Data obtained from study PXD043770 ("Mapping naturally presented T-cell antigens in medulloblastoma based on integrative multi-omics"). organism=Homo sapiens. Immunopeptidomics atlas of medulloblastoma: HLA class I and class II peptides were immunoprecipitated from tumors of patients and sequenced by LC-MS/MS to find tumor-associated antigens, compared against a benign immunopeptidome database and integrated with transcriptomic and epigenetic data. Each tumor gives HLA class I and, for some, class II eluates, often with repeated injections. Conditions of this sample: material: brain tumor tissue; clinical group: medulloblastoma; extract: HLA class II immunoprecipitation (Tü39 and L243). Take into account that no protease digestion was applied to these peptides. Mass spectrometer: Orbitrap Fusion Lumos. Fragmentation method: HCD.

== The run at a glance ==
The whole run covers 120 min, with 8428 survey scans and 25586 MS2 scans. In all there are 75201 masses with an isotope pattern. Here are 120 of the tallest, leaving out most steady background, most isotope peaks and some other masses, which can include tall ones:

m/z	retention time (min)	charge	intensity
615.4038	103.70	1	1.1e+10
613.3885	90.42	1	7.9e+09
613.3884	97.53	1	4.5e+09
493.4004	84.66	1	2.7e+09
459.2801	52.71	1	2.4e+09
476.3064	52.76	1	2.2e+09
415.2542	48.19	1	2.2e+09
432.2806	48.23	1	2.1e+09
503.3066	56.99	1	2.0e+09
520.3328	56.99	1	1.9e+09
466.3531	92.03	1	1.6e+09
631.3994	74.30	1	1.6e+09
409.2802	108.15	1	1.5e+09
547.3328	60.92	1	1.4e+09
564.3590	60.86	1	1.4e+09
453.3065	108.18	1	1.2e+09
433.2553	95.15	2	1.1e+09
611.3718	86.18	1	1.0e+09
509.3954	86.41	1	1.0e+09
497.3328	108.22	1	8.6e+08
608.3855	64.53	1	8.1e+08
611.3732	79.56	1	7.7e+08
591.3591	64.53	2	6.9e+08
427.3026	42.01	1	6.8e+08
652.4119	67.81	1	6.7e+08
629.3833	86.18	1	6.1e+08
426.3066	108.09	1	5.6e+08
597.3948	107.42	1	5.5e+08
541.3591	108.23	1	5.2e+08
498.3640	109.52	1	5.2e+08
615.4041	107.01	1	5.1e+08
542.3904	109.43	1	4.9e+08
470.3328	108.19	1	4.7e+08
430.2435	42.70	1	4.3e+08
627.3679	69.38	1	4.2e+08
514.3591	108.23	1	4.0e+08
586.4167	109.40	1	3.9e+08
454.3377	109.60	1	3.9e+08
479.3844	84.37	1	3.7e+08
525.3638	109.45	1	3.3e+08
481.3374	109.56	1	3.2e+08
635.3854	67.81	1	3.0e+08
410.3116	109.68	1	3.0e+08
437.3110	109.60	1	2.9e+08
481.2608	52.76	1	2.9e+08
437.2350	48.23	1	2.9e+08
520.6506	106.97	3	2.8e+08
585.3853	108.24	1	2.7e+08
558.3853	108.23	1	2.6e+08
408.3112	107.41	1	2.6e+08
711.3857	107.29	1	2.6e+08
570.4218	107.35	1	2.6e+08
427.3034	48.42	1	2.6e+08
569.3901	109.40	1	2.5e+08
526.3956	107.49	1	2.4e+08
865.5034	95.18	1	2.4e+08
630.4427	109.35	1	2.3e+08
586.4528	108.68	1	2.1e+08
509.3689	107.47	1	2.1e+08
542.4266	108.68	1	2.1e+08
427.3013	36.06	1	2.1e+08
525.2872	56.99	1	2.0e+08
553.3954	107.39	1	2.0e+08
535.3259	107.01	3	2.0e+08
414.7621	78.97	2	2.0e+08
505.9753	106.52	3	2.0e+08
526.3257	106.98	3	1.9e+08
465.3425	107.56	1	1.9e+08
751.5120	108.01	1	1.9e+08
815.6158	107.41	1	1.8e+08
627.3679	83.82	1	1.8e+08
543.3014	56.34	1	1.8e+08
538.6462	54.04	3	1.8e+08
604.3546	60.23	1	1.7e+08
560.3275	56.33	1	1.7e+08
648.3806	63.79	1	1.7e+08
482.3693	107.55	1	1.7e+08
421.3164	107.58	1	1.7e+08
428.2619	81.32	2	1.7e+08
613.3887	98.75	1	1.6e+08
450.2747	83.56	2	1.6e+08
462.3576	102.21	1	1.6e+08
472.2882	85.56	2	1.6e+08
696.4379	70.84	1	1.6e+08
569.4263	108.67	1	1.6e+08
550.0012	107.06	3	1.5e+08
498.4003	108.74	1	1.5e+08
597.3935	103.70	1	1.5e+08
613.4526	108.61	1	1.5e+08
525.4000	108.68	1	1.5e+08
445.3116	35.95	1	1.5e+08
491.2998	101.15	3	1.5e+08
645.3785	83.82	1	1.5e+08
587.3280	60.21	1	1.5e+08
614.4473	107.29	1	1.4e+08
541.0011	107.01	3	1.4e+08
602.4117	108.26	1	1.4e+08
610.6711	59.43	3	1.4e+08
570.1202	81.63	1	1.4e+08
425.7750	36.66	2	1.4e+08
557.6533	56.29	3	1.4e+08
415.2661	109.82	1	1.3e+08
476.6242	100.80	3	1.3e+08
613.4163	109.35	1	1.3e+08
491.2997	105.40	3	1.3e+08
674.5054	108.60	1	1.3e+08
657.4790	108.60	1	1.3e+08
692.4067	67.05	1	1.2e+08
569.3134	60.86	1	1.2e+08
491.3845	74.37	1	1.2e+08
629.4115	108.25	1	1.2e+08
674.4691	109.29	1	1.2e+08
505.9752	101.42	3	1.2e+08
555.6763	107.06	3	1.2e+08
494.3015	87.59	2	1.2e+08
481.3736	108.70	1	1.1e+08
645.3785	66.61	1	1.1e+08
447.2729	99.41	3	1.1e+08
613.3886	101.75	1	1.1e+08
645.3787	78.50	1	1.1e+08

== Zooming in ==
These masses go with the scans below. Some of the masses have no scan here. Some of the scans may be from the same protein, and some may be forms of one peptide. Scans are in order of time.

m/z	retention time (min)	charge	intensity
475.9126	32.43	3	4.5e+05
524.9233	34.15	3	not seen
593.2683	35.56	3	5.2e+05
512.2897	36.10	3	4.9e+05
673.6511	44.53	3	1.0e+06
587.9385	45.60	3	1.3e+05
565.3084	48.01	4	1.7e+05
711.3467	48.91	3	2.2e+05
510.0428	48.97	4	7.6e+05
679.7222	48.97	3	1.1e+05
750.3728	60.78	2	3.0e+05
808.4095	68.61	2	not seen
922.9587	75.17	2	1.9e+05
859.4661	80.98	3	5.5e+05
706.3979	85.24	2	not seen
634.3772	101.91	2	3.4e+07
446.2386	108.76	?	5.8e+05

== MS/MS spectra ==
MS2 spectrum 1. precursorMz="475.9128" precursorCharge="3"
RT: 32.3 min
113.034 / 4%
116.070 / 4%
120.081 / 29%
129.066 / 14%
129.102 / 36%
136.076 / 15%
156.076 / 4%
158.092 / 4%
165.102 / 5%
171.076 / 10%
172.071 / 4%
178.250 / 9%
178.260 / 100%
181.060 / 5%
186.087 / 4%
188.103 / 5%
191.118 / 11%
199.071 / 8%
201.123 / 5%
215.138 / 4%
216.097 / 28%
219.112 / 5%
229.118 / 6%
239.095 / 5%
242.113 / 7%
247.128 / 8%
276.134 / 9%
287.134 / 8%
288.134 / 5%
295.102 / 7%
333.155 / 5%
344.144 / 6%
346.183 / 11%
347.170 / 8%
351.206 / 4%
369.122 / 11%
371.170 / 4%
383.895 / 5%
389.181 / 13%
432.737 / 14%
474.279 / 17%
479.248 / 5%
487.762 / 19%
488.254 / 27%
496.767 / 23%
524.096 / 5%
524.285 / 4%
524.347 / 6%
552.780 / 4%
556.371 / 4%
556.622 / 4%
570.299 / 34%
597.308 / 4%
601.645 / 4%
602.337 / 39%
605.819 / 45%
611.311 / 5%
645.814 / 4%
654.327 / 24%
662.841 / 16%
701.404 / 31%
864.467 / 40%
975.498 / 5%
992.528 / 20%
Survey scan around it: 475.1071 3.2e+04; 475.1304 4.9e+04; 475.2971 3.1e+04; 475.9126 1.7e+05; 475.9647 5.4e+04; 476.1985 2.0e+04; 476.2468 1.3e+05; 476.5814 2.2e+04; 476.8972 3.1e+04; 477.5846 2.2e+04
Possible sequences:
1. TNAFQYVQKNRG	0.99
Assigned peaks: y3 (346.18); y4 (474.28); y5 (602.34); y6 (701.40); y6++ (351.21); y7 (864.47); y7++ (432.74); y8 (992.53); y8++ (496.77); y9++ (570.30); y10++ (605.82); y11++ (662.84); b2 (216.10); b3 (287.13); y8-NH3 (975.50); y8-NH3++ (488.25); y10-NH3++ (597.31); y11-NH3++ (654.33); b2-NH3 (199.07); a2 (188.10); int(NA-CO) (158.09); int(NA) (186.09); int(AF-CO) (191.12); int(AF) (219.11); int(FQ) (276.13); int(NAF) (333.16); int(AFQ) (347.17); F immonium (120.08); Y immonium (136.08)

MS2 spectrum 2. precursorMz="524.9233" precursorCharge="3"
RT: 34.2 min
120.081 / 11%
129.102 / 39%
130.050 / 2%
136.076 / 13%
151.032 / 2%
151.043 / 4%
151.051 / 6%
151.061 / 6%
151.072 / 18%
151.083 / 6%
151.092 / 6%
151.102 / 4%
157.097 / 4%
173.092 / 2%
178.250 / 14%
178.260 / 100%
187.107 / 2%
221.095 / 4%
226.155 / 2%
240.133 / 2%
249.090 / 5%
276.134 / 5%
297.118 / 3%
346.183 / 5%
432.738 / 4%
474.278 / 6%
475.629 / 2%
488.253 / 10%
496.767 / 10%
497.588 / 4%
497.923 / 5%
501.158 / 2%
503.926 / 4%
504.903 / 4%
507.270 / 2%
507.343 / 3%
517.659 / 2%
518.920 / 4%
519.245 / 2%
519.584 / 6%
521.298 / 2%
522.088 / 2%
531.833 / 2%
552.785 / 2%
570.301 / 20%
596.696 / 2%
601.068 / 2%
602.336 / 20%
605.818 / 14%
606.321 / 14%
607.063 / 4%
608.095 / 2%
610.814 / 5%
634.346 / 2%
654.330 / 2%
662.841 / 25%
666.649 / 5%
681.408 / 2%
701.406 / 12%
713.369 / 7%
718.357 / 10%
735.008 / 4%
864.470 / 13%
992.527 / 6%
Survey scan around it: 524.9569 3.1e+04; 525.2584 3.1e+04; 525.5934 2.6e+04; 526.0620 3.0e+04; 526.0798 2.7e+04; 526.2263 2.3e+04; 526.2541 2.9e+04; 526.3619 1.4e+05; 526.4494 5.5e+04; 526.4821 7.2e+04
Compared with scan 1, the neutral mass is about 147.03 Da heavier. The peaks in common include scan 1's y6, y7, y7++, y8, y8++, y9++, y10++ and y11++.
Possible sequences:
1. M(+15.99)TNAFQYVQKNRG	0.99
Assigned peaks: y3 (346.18); y4 (474.28); y5 (602.34); y6 (701.41); y7 (864.47); y7++ (432.74); y8 (992.53); y8++ (496.77); y9++ (570.30); y10++ (605.82); y11++ (662.84); y12++ (713.37); b2 (249.09); y8-NH3++ (488.25); y11-NH3++ (654.33); a2 (221.10); precursor-H2O+++ (518.92); precursor-NH3+++ (519.25); F immonium (120.08); Y immonium (136.08); y10++ isotope (606.32)

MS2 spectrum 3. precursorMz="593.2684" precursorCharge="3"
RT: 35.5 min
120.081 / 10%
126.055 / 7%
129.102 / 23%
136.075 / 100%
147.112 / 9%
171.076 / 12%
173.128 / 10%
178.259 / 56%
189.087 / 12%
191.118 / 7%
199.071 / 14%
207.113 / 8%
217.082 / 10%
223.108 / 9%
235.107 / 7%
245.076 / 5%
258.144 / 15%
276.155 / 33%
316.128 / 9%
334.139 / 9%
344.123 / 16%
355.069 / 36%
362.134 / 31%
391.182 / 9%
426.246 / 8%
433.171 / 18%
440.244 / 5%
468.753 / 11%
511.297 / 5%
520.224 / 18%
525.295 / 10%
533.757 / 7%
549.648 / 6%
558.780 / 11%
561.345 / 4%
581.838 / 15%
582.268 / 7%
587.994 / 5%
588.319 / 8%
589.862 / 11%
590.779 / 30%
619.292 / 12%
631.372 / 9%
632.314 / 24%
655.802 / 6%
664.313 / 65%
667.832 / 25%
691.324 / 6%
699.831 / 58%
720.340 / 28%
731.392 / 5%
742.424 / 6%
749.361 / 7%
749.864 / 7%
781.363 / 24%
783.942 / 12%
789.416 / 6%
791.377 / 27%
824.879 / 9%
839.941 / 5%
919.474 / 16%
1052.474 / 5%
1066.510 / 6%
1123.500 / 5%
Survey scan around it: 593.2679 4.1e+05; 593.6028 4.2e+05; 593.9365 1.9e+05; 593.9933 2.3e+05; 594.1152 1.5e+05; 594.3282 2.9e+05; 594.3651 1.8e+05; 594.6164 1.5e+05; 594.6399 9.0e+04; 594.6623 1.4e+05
Possible sequences:
1. ESYAFNM(+15.99)KATVEDEK	0.99
Assigned peaks: y1 (147.11); y2 (276.16); y3 (391.18); y4 (520.22); y5 (619.29); y6 (720.34); y7 (791.38); y8 (919.47); y9 (1066.51); y9++ (533.76); y10++ (590.78); y11++ (664.31); y12++ (699.83); y13++ (781.36); y14++ (824.88); b2 (217.08); y1-H2O (129.10); y2-H2O (258.14); y10-CH4SO++ (558.78); y10-NH3++ (582.27); y11-CH4SO++ (632.31); y11-NH3++ (655.80); y12-CH4SO++ (667.83); y12-NH3++ (691.32); y13-CH4SO++ (749.36); b2-H2O (199.07); b3-H2O (362.13); b4-H2O (433.17); a2 (189.09); int(YA-CO) (207.11); int(YA) (235.11); int(ED) (245.08); F immonium (120.08); Y immonium (136.08); y13-CH4SO++ isotope (749.86)

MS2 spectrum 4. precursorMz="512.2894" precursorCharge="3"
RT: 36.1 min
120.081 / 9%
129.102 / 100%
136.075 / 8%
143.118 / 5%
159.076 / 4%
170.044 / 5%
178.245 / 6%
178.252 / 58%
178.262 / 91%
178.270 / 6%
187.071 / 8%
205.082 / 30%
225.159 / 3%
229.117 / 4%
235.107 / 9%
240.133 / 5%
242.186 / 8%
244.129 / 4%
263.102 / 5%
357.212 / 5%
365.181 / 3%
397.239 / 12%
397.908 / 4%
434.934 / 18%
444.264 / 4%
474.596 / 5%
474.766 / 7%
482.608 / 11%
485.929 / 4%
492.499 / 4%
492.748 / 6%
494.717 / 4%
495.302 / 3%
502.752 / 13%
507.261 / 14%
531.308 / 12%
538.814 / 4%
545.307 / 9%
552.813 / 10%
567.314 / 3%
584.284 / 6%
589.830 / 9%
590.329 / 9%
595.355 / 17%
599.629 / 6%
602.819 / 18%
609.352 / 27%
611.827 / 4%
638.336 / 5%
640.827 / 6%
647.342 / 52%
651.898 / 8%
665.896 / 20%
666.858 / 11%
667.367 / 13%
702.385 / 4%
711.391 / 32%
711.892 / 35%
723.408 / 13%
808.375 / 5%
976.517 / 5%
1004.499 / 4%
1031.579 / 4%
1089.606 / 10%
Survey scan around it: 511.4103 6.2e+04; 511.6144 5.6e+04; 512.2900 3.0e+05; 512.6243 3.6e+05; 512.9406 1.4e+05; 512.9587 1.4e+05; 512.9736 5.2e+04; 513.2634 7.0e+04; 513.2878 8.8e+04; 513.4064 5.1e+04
Possible sequences:
1. LKDFSTKRQIIDA	0.99
Assigned peaks: y2 (205.08); y9 (1031.58); y10++ (589.83); y11++ (647.34); y12++ (711.39); y12+++ (474.60); b2 (242.19); b3 (357.21); b9++ (552.81); b10++ (609.35); b11++ (665.90); b12++ (723.41); y2-H2O (187.07); y11-H2O++ (638.34); y12-H2O++ (702.39); b2-NH3 (225.16); b4-NH3++ (244.13); F immonium (120.08); y10++ isotope (590.33); y12++ isotope (711.89)

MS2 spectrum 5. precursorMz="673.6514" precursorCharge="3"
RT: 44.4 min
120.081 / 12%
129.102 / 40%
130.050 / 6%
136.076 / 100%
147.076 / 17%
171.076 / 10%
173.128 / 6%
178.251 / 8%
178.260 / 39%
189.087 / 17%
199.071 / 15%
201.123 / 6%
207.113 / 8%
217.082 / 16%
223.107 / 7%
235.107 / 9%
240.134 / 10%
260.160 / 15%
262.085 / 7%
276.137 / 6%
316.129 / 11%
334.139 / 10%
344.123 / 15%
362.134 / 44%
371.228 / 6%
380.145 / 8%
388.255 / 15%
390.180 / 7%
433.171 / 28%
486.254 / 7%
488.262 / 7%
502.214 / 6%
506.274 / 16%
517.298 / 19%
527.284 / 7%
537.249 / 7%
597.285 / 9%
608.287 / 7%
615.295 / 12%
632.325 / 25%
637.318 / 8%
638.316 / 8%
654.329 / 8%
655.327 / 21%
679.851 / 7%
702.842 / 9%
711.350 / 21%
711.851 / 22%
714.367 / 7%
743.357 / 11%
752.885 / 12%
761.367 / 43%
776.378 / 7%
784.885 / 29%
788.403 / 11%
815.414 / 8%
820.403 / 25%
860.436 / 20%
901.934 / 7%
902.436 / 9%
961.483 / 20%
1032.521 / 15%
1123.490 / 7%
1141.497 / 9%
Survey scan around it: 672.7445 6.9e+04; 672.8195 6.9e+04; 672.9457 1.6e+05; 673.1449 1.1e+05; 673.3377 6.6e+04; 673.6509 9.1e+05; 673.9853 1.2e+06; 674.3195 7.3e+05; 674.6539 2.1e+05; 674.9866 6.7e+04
Compared with scan 3, the neutral mass is about 241.15 Da heavier. Recurring here: scan 3's b2. Shifted by that mass: scan 3's y1 to 388.26 (y3 here), y2 to 517.30 (y4 here), y3 to 632.33 (y5 here), y4 to 761.37 (y6 here), y5 to 860.44 (y7 here).
Possible sequences:
1. ESYAFNM(+15.99)KATVEDEKLQ	0.99
Assigned peaks: y1 (147.08); y2 (260.16); y3 (388.26); y4 (517.30); y5 (632.33); y6 (761.37); y7 (860.44); y8 (961.48); y9 (1032.52); y11++ (654.33); y12++ (711.35); y13++ (784.89); y14++ (820.40); y15++ (901.93); b2 (217.08); b3 (380.15); y1-NH3 (130.05); y3-NH3 (371.23); y5-NH3 (615.30); y6-H2O (743.36); y12-NH3++ (702.84); y13-CH4SO++ (752.89); y13-NH3++ (776.38); y14-CH4SO++ (788.40); b2-H2O (199.07); b3-H2O (362.13); b4-H2O (433.17); b10-H2O (1141.50); a2 (189.09); int(TV-CO) (173.13); int(TV) (201.12); int(YA-CO) (207.11); int(YA) (235.11); int(NM(+15.99)) (262.09); int(M(+15.99)K) (276.14); int(NM(+15.99)K) (390.18); int(DEKL) (486.25); int(EDEK) (502.21); int(FNM(+15.99)K) (537.25); F immonium (120.08); Y immonium (136.08); y12++ isotope (711.85); y15++ isotope (902.44)

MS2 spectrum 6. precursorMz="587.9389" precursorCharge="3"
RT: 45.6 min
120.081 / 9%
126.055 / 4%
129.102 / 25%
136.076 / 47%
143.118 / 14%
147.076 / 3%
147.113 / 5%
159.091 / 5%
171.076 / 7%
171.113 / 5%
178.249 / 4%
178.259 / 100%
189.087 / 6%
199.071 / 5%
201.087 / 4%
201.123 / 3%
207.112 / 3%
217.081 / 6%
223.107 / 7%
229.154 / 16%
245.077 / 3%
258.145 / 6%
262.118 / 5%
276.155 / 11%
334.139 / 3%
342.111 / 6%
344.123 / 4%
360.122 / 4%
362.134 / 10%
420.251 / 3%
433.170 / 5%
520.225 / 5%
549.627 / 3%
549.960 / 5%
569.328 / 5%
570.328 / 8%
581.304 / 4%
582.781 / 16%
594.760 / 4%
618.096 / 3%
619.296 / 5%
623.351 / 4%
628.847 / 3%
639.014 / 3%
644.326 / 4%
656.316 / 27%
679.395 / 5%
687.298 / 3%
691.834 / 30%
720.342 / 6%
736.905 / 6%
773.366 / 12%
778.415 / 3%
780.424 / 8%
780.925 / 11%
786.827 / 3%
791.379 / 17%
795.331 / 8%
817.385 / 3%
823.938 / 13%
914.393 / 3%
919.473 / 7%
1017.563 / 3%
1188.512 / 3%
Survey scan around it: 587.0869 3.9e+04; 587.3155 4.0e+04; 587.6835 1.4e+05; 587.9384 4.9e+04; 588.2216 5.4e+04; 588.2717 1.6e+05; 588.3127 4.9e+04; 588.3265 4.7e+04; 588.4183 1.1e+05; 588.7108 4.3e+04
Compared with scan 3, the neutral mass is about 15.99 Da lighter. The peaks in common include that scan's b2, y1, y2, y4, y5, y6, y7 and y8. Shifted by that mass, divided by the ion's charge: scan 3's y10++ to 582.78, y11++ to 656.32, y12++ to 691.83, y13++ to 773.37.
Possible sequences:
1. ESYAFNMKATVEDEK	0.99
Assigned peaks: y1 (147.11); y2 (276.16); y4 (520.23); y5 (619.30); y6 (720.34); y7 (791.38); y8 (919.47); y10++ (582.78); y11++ (656.32); y12++ (691.83); y13++ (773.37); b2 (217.08); y1-H2O (129.10); y2-H2O (258.15); b2-H2O (199.07); b3-H2O (362.13); b4-H2O (433.17); a2 (189.09); int(TV) (201.12); int(ED) (245.08); int(FN) (262.12); F immonium (120.08); Y immonium (136.08)

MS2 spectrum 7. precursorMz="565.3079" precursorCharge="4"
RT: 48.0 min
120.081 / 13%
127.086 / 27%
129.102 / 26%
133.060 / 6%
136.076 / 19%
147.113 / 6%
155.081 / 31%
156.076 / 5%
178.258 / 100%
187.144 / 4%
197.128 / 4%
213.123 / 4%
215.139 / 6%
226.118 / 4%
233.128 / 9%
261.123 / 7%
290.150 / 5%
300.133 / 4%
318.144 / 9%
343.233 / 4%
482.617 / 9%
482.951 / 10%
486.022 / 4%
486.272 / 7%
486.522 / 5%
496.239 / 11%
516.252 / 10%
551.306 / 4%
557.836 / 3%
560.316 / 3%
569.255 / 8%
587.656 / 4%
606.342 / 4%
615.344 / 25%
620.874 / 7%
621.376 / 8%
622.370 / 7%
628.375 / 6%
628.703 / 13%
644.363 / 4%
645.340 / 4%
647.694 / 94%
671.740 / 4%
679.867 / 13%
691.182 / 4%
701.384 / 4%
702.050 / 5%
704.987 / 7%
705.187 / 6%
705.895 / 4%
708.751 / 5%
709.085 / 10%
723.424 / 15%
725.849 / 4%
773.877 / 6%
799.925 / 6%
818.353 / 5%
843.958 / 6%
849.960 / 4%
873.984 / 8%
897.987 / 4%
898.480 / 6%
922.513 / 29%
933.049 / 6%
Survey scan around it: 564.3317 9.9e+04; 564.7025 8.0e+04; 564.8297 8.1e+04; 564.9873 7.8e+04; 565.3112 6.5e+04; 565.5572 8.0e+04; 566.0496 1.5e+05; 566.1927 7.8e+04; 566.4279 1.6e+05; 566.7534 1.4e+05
Possible sequences:
1. GPYPPSVDWRKKGNFVSPVK	0.90
Assigned peaks: y1 (147.11); y3 (343.23); y12++ (723.42); y12+++ (482.62); y15++ (873.98); y16++ (922.51); y16+++ (615.34); y17+++ (647.69); y17++++ (486.02); y18+++ (702.05); b2 (155.08); b3 (318.14); y1-H2O (129.10); y11-H2O++ (621.38); b3-H2O (300.13); a2 (127.09); a3 (290.15); int(PV) (197.13); int(PY-CO) (233.13); int(PY) (261.12); int(PPSVD) (496.24); F immonium (120.08); Y immonium (136.08); y12+++ isotope (482.95); y17++++ isotope (486.27); y17++++ 2nd isotope (486.52)

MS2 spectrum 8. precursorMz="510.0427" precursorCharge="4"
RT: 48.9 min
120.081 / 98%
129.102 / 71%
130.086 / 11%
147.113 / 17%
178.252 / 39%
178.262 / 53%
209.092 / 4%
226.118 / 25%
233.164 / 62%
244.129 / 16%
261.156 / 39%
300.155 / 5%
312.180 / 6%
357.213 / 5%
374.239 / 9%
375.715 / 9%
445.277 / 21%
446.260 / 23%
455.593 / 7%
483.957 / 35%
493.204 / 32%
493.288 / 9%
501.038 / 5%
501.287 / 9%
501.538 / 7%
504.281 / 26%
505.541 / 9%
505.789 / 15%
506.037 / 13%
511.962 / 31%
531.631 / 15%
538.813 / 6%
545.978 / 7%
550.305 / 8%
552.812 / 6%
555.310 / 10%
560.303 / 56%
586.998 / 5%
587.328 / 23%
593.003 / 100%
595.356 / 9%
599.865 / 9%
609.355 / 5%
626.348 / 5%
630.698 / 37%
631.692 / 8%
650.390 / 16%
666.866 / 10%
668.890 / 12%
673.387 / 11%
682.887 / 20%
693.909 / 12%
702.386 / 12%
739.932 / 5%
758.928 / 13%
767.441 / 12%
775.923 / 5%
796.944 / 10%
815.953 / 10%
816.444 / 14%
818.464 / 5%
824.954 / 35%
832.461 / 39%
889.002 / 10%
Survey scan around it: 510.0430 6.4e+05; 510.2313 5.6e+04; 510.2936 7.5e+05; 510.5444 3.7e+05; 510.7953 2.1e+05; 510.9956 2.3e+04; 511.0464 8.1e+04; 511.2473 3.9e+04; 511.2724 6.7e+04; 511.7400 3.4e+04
Possible sequences:
1. FLKDFSTKRQIIDAINK	0.99
Assigned peaks: y1 (147.11); y3 (374.24); y4 (445.28); y5 (560.30); y6 (673.39); y10++ (599.87); y11++ (650.39); y12++ (693.91); y13++ (767.44); y13+++ (511.96); y14++ (824.95); y14+++ (550.31); y16+++ (630.70); b4 (504.28); b10++ (626.35); b11++ (682.89); b11+++ (455.59); b12+++ (493.29); b13++ (796.94); b13+++ (531.63); b14++ (832.46); b14+++ (555.31); b15++ (889.00); b15+++ (593.00); y1-H2O (129.10); y1-NH3 (130.09); y2-NH3 (244.13); y3-NH3 (357.21); y13-NH3++ (758.93); y14-H2O++ (815.95); y14-NH3++ (816.44); a2 (233.16); precursor-H2O++++ (505.54); precursor-NH3++++ (505.79); int(IDA) (300.16); F immonium (120.08); precursor-NH3++++ isotope (506.04)

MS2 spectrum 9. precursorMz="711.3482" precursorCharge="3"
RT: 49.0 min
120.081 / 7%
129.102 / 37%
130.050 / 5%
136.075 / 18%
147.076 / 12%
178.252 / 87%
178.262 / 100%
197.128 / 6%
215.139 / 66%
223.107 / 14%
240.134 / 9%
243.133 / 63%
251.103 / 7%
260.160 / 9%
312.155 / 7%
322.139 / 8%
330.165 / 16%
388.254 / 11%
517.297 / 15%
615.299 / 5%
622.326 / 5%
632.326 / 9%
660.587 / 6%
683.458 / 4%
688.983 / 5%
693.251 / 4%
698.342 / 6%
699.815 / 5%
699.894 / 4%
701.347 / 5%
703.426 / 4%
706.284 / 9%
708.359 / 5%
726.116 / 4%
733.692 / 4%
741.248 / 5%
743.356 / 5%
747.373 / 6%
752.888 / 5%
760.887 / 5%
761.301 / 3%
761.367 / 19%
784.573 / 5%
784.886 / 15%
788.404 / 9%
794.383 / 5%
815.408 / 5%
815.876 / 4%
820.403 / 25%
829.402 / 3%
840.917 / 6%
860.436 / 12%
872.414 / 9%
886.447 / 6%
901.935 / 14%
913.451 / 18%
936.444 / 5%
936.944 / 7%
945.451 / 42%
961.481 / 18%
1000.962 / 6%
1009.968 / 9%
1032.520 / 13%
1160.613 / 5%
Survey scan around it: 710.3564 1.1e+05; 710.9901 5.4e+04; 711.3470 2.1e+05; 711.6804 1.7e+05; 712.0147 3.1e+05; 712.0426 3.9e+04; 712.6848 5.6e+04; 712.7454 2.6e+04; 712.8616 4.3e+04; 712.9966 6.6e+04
Against scan 5, this peptide measures about 113.09 Da heavier. The peaks in common include scan 5's y5, y6, y7, y8, y9, y13++, y14++ and y15++. Shifted by that mass: scan 5's b2 to 330.17 (b3 here).
Possible sequences:
1. LESYAFNM(+15.99)KATVEDEKLQ	0.99
Assigned peaks: y1 (147.08); y2 (260.16); y3 (388.25); y4 (517.30); y5 (632.33); y6 (761.37); y7 (860.44); y8 (961.48); y9 (1032.52); y10 (1160.61); y13++ (784.89); y14++ (820.40); y15++ (901.94); y16++ (945.45); y17++ (1009.97); b2 (243.13); b3 (330.17); b16++ (936.94); y1-NH3 (130.05); y5-NH3 (615.30); y6-H2O (743.36); y13-CH4SO++ (752.89); y14-CH4SO++ (788.40); y16-CH4SO++ (913.45); y16-H2O++ (936.44); y17-H2O++ (1000.96); b3-H2O (312.16); a2 (215.14); int(SY-CO) (223.11); int(SY) (251.10); int(SYA) (322.14); F immonium (120.08); Y immonium (136.08)

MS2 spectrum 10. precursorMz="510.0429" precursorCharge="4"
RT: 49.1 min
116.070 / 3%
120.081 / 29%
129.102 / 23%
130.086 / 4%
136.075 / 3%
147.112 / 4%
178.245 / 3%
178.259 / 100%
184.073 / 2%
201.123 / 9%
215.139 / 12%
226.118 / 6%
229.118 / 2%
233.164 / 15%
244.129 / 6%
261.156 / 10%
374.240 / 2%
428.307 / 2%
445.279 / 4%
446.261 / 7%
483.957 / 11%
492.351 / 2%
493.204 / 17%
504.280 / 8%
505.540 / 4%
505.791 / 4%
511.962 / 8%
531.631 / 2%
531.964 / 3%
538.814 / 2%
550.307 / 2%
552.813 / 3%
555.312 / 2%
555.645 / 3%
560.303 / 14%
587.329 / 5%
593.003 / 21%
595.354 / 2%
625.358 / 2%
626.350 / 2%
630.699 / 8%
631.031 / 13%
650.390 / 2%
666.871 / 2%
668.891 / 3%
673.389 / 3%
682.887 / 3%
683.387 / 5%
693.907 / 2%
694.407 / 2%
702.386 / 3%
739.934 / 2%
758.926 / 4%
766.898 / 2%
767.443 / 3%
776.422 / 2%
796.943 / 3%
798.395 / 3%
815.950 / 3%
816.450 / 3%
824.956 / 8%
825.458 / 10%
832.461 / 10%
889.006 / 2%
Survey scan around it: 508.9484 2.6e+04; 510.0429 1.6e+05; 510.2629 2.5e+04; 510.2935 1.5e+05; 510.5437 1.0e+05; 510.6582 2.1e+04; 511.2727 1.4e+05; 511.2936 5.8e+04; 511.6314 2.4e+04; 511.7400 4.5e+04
Same precursor as scan 8 and at about the same time. Shared peaks include that scan's y6, y11++, y12++, y13++, y13+++, y14++, y14+++ and y16+++.
Possible sequences:
1. FLKDFSTKRQIIDAINK	0.99
Assigned peaks: y1 (147.11); y3 (374.24); y4 (445.28); y5 (560.30); y6 (673.39); y11++ (650.39); y12++ (693.91); y13++ (767.44); y13+++ (511.96); y14++ (824.96); y14+++ (550.31); y16+++ (630.70); b2 (261.16); b4 (504.28); b10++ (626.35); b11++ (682.89); b13++ (796.94); b13+++ (531.63); b14++ (832.46); b14+++ (555.31); b15++ (889.01); b15+++ (593.00); y1-H2O (129.10); y1-NH3 (130.09); y2-NH3 (244.13); y13-NH3++ (758.93); y14-H2O++ (815.95); y14-NH3++ (816.45); a2 (233.16); precursor-H2O++++ (505.54); precursor-NH3++++ (505.79); int(ID-CO) (201.12); int(ID) (229.12); F immonium (120.08); b13+++ isotope (531.96); b14+++ isotope (555.65); y16+++ isotope (631.03); b11++ isotope (683.39); y12++ isotope (694.41); y14++ isotope (825.46)

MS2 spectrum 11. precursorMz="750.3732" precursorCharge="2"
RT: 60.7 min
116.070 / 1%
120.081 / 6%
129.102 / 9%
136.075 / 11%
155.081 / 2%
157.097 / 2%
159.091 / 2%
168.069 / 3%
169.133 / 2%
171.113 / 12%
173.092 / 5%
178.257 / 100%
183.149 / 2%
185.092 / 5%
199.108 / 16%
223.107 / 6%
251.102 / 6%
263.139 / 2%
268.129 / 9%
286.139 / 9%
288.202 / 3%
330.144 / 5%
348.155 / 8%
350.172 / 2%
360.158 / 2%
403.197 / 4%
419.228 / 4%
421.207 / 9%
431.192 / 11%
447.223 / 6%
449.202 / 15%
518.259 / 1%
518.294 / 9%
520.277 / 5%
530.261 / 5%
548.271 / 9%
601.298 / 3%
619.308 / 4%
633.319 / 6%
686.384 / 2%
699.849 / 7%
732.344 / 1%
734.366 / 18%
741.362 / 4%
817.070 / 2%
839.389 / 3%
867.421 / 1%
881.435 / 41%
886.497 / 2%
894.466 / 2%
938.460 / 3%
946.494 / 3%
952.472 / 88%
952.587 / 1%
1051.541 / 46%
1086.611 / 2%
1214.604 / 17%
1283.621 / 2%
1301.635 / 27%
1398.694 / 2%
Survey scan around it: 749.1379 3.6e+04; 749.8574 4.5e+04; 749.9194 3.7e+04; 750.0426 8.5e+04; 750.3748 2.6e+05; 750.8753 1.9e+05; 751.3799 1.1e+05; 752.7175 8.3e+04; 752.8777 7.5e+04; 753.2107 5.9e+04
Possible sequences:
1. TPSYVAFTDTERL	0.99
Assigned peaks: y2 (288.20); y4 (518.29); y5 (633.32); y6 (734.37); y7 (881.44); y8 (952.47); y9 (1051.54); y10 (1214.60); y11 (1301.64); y12 (1398.69); y12++ (699.85); b2 (199.11); b3 (286.14); b4 (449.20); b5 (548.27); b6 (619.31); b8 (867.42); y11-H2O (1283.62); b3-H2O (268.13); b4-H2O (431.19); b5-H2O (530.26); b6-H2O (601.30); a2 (171.11); a4 (421.21); a5 (520.28); precursor-H2O++ (741.36); int(PS-CO) (157.10); int(PS) (185.09); int(SY-CO) (223.11); int(SY) (251.10); int(YV) (263.14); int(PSY-H2O) (330.14); int(PSY) (348.16); int(SYV) (350.17); int(VAFT) (419.23); int(PSYV) (447.22); int(PSYVA) (518.26); F immonium (120.08); Y immonium (136.08)

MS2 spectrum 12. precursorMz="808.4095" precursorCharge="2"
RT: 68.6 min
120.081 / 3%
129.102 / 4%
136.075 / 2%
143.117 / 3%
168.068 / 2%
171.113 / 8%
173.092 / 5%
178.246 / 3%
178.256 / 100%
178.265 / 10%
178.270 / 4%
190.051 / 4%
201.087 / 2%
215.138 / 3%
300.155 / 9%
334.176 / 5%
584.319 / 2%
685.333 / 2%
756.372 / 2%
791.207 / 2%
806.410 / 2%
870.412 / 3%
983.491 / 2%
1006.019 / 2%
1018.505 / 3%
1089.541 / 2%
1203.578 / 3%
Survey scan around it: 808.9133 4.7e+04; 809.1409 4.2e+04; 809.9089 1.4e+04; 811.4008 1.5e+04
Possible sequences:
1. VAEINATM(+15.99)SVHLPFA	0.99
Assigned peaks: y3 (334.18); y5 (584.32); y9 (1018.51); y10 (1089.54); y11 (1203.58); b2 (171.11); b3 (300.16); a2 (143.12); F immonium (120.08)

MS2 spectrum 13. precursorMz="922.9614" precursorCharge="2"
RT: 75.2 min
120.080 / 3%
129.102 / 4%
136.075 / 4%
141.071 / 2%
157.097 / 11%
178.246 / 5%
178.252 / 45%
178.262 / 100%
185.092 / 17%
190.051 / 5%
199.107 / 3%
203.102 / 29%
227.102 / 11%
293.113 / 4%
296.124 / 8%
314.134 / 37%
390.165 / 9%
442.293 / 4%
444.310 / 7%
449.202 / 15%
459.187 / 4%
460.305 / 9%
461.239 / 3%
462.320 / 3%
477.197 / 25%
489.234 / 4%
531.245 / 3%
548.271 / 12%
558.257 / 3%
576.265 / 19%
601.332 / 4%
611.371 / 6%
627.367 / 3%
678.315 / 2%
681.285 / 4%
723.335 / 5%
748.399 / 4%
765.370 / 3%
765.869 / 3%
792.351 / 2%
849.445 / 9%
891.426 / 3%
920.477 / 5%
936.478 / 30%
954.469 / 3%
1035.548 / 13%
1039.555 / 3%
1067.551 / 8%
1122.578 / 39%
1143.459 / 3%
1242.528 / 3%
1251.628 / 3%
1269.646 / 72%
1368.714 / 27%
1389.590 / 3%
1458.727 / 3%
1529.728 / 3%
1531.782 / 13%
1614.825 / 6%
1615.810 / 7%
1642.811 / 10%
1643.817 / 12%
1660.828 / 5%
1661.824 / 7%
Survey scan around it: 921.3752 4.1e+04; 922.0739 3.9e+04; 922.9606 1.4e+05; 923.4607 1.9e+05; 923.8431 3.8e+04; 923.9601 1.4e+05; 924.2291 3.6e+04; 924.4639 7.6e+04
Possible sequences:
1. SPEYVFSVSTFRELPS	0.99
Assigned peaks: y2 (203.10); y5 (601.33); y6 (748.40); y7 (849.45); y8 (936.48); y9 (1035.55); y10 (1122.58); y11 (1269.65); y12 (1368.71); y13 (1531.78); y14 (1660.83); b2 (185.09); b3 (314.13); b4 (477.20); b5 (576.27); b6 (723.34); b13 (1529.73); b13++ (765.37); b14 (1642.81); y11-H2O (1251.63); b3-H2O (296.12); b4-H2O (459.19); b5-H2O (558.26); b7-H2O (792.35); b8-H2O (891.43); a2 (157.10); a4 (449.20); a5 (548.27); a14 (1614.83); int(PE-CO) (199.11); int(PE) (227.10); int(EY) (293.11); int(PEY) (390.17); int(PEYV) (489.23); F immonium (120.08); Y immonium (136.08); b13++ isotope (765.87); b14 isotope (1643.82); y14 isotope (1661.82)

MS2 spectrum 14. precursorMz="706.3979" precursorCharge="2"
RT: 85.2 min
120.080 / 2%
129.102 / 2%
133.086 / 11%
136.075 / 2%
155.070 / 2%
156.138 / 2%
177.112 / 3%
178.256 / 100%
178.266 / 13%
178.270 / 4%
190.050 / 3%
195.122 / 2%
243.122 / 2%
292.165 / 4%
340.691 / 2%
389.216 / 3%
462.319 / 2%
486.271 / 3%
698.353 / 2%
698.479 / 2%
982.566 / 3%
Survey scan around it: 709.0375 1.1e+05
Possible sequences: unassigned

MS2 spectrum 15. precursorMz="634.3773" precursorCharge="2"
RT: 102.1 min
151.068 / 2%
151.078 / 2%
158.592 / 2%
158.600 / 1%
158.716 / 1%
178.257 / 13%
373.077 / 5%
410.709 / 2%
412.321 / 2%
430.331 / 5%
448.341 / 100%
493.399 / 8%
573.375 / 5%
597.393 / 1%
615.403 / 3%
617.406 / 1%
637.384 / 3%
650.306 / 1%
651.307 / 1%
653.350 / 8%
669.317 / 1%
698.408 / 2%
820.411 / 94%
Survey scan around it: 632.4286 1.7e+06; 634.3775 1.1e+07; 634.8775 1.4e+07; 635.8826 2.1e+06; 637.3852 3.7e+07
Possible sequences: unassigned

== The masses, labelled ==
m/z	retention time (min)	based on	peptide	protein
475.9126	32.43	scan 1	TNAFQYVQKNRG	CTSK
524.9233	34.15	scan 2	M(+15.99)TNAFQYVQKNRG	CTSK
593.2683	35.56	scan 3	ESYAFNM(+15.99)KATVEDEK	HSPA8
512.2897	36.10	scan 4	LKDFSTKRQIIDA	COL6A3
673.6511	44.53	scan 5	ESYAFNM(+15.99)KATVEDEKLQ	HSPA8
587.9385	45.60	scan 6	ESYAFNMKATVEDEK	HSPA8
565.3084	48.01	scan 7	GPYPPSVDWRKKGNFVSPVK	CTSH
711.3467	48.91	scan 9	LESYAFNM(+15.99)KATVEDEKLQ	HSPA8
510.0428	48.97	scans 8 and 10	FLKDFSTKRQIIDAINK	COL6A3
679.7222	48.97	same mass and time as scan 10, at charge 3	FLKDFSTKRQIIDAINK	COL6A3
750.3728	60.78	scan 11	TPSYVAFTDTERL	HSPA8 (or a close relative)
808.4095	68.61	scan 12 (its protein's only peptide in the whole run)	VAEINATM(+15.99)SVHLPFA	SEPTIN11 (rests on one peptide)
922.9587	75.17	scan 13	SPEYVFSVSTFRELPS	COL6A3
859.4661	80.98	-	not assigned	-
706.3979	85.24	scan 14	not assigned	-
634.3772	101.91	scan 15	not assigned	-
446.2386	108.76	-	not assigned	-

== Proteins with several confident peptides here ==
- Scans 1 and 2: 2 peptides of Cathepsin K (CTSK, P43235). These scans cover residues 182-194 of its 329 residues.
- Scans 3, 5, 6, 9 and 11: 4 peptides of Heat shock cognate 71 kDa protein (HSPA8, P11142). These scans cover residues 38-50 and 542-559 of its 646 residues. 1 of the peptides could also come from a close relative.
- Scans 4, 8, 10 and 13: 3 peptides of Collagen alpha-3(VI) chain (COL6A3, P12111). These scans cover residues 1384-1399 and 1692-1708 of its 3177 residues.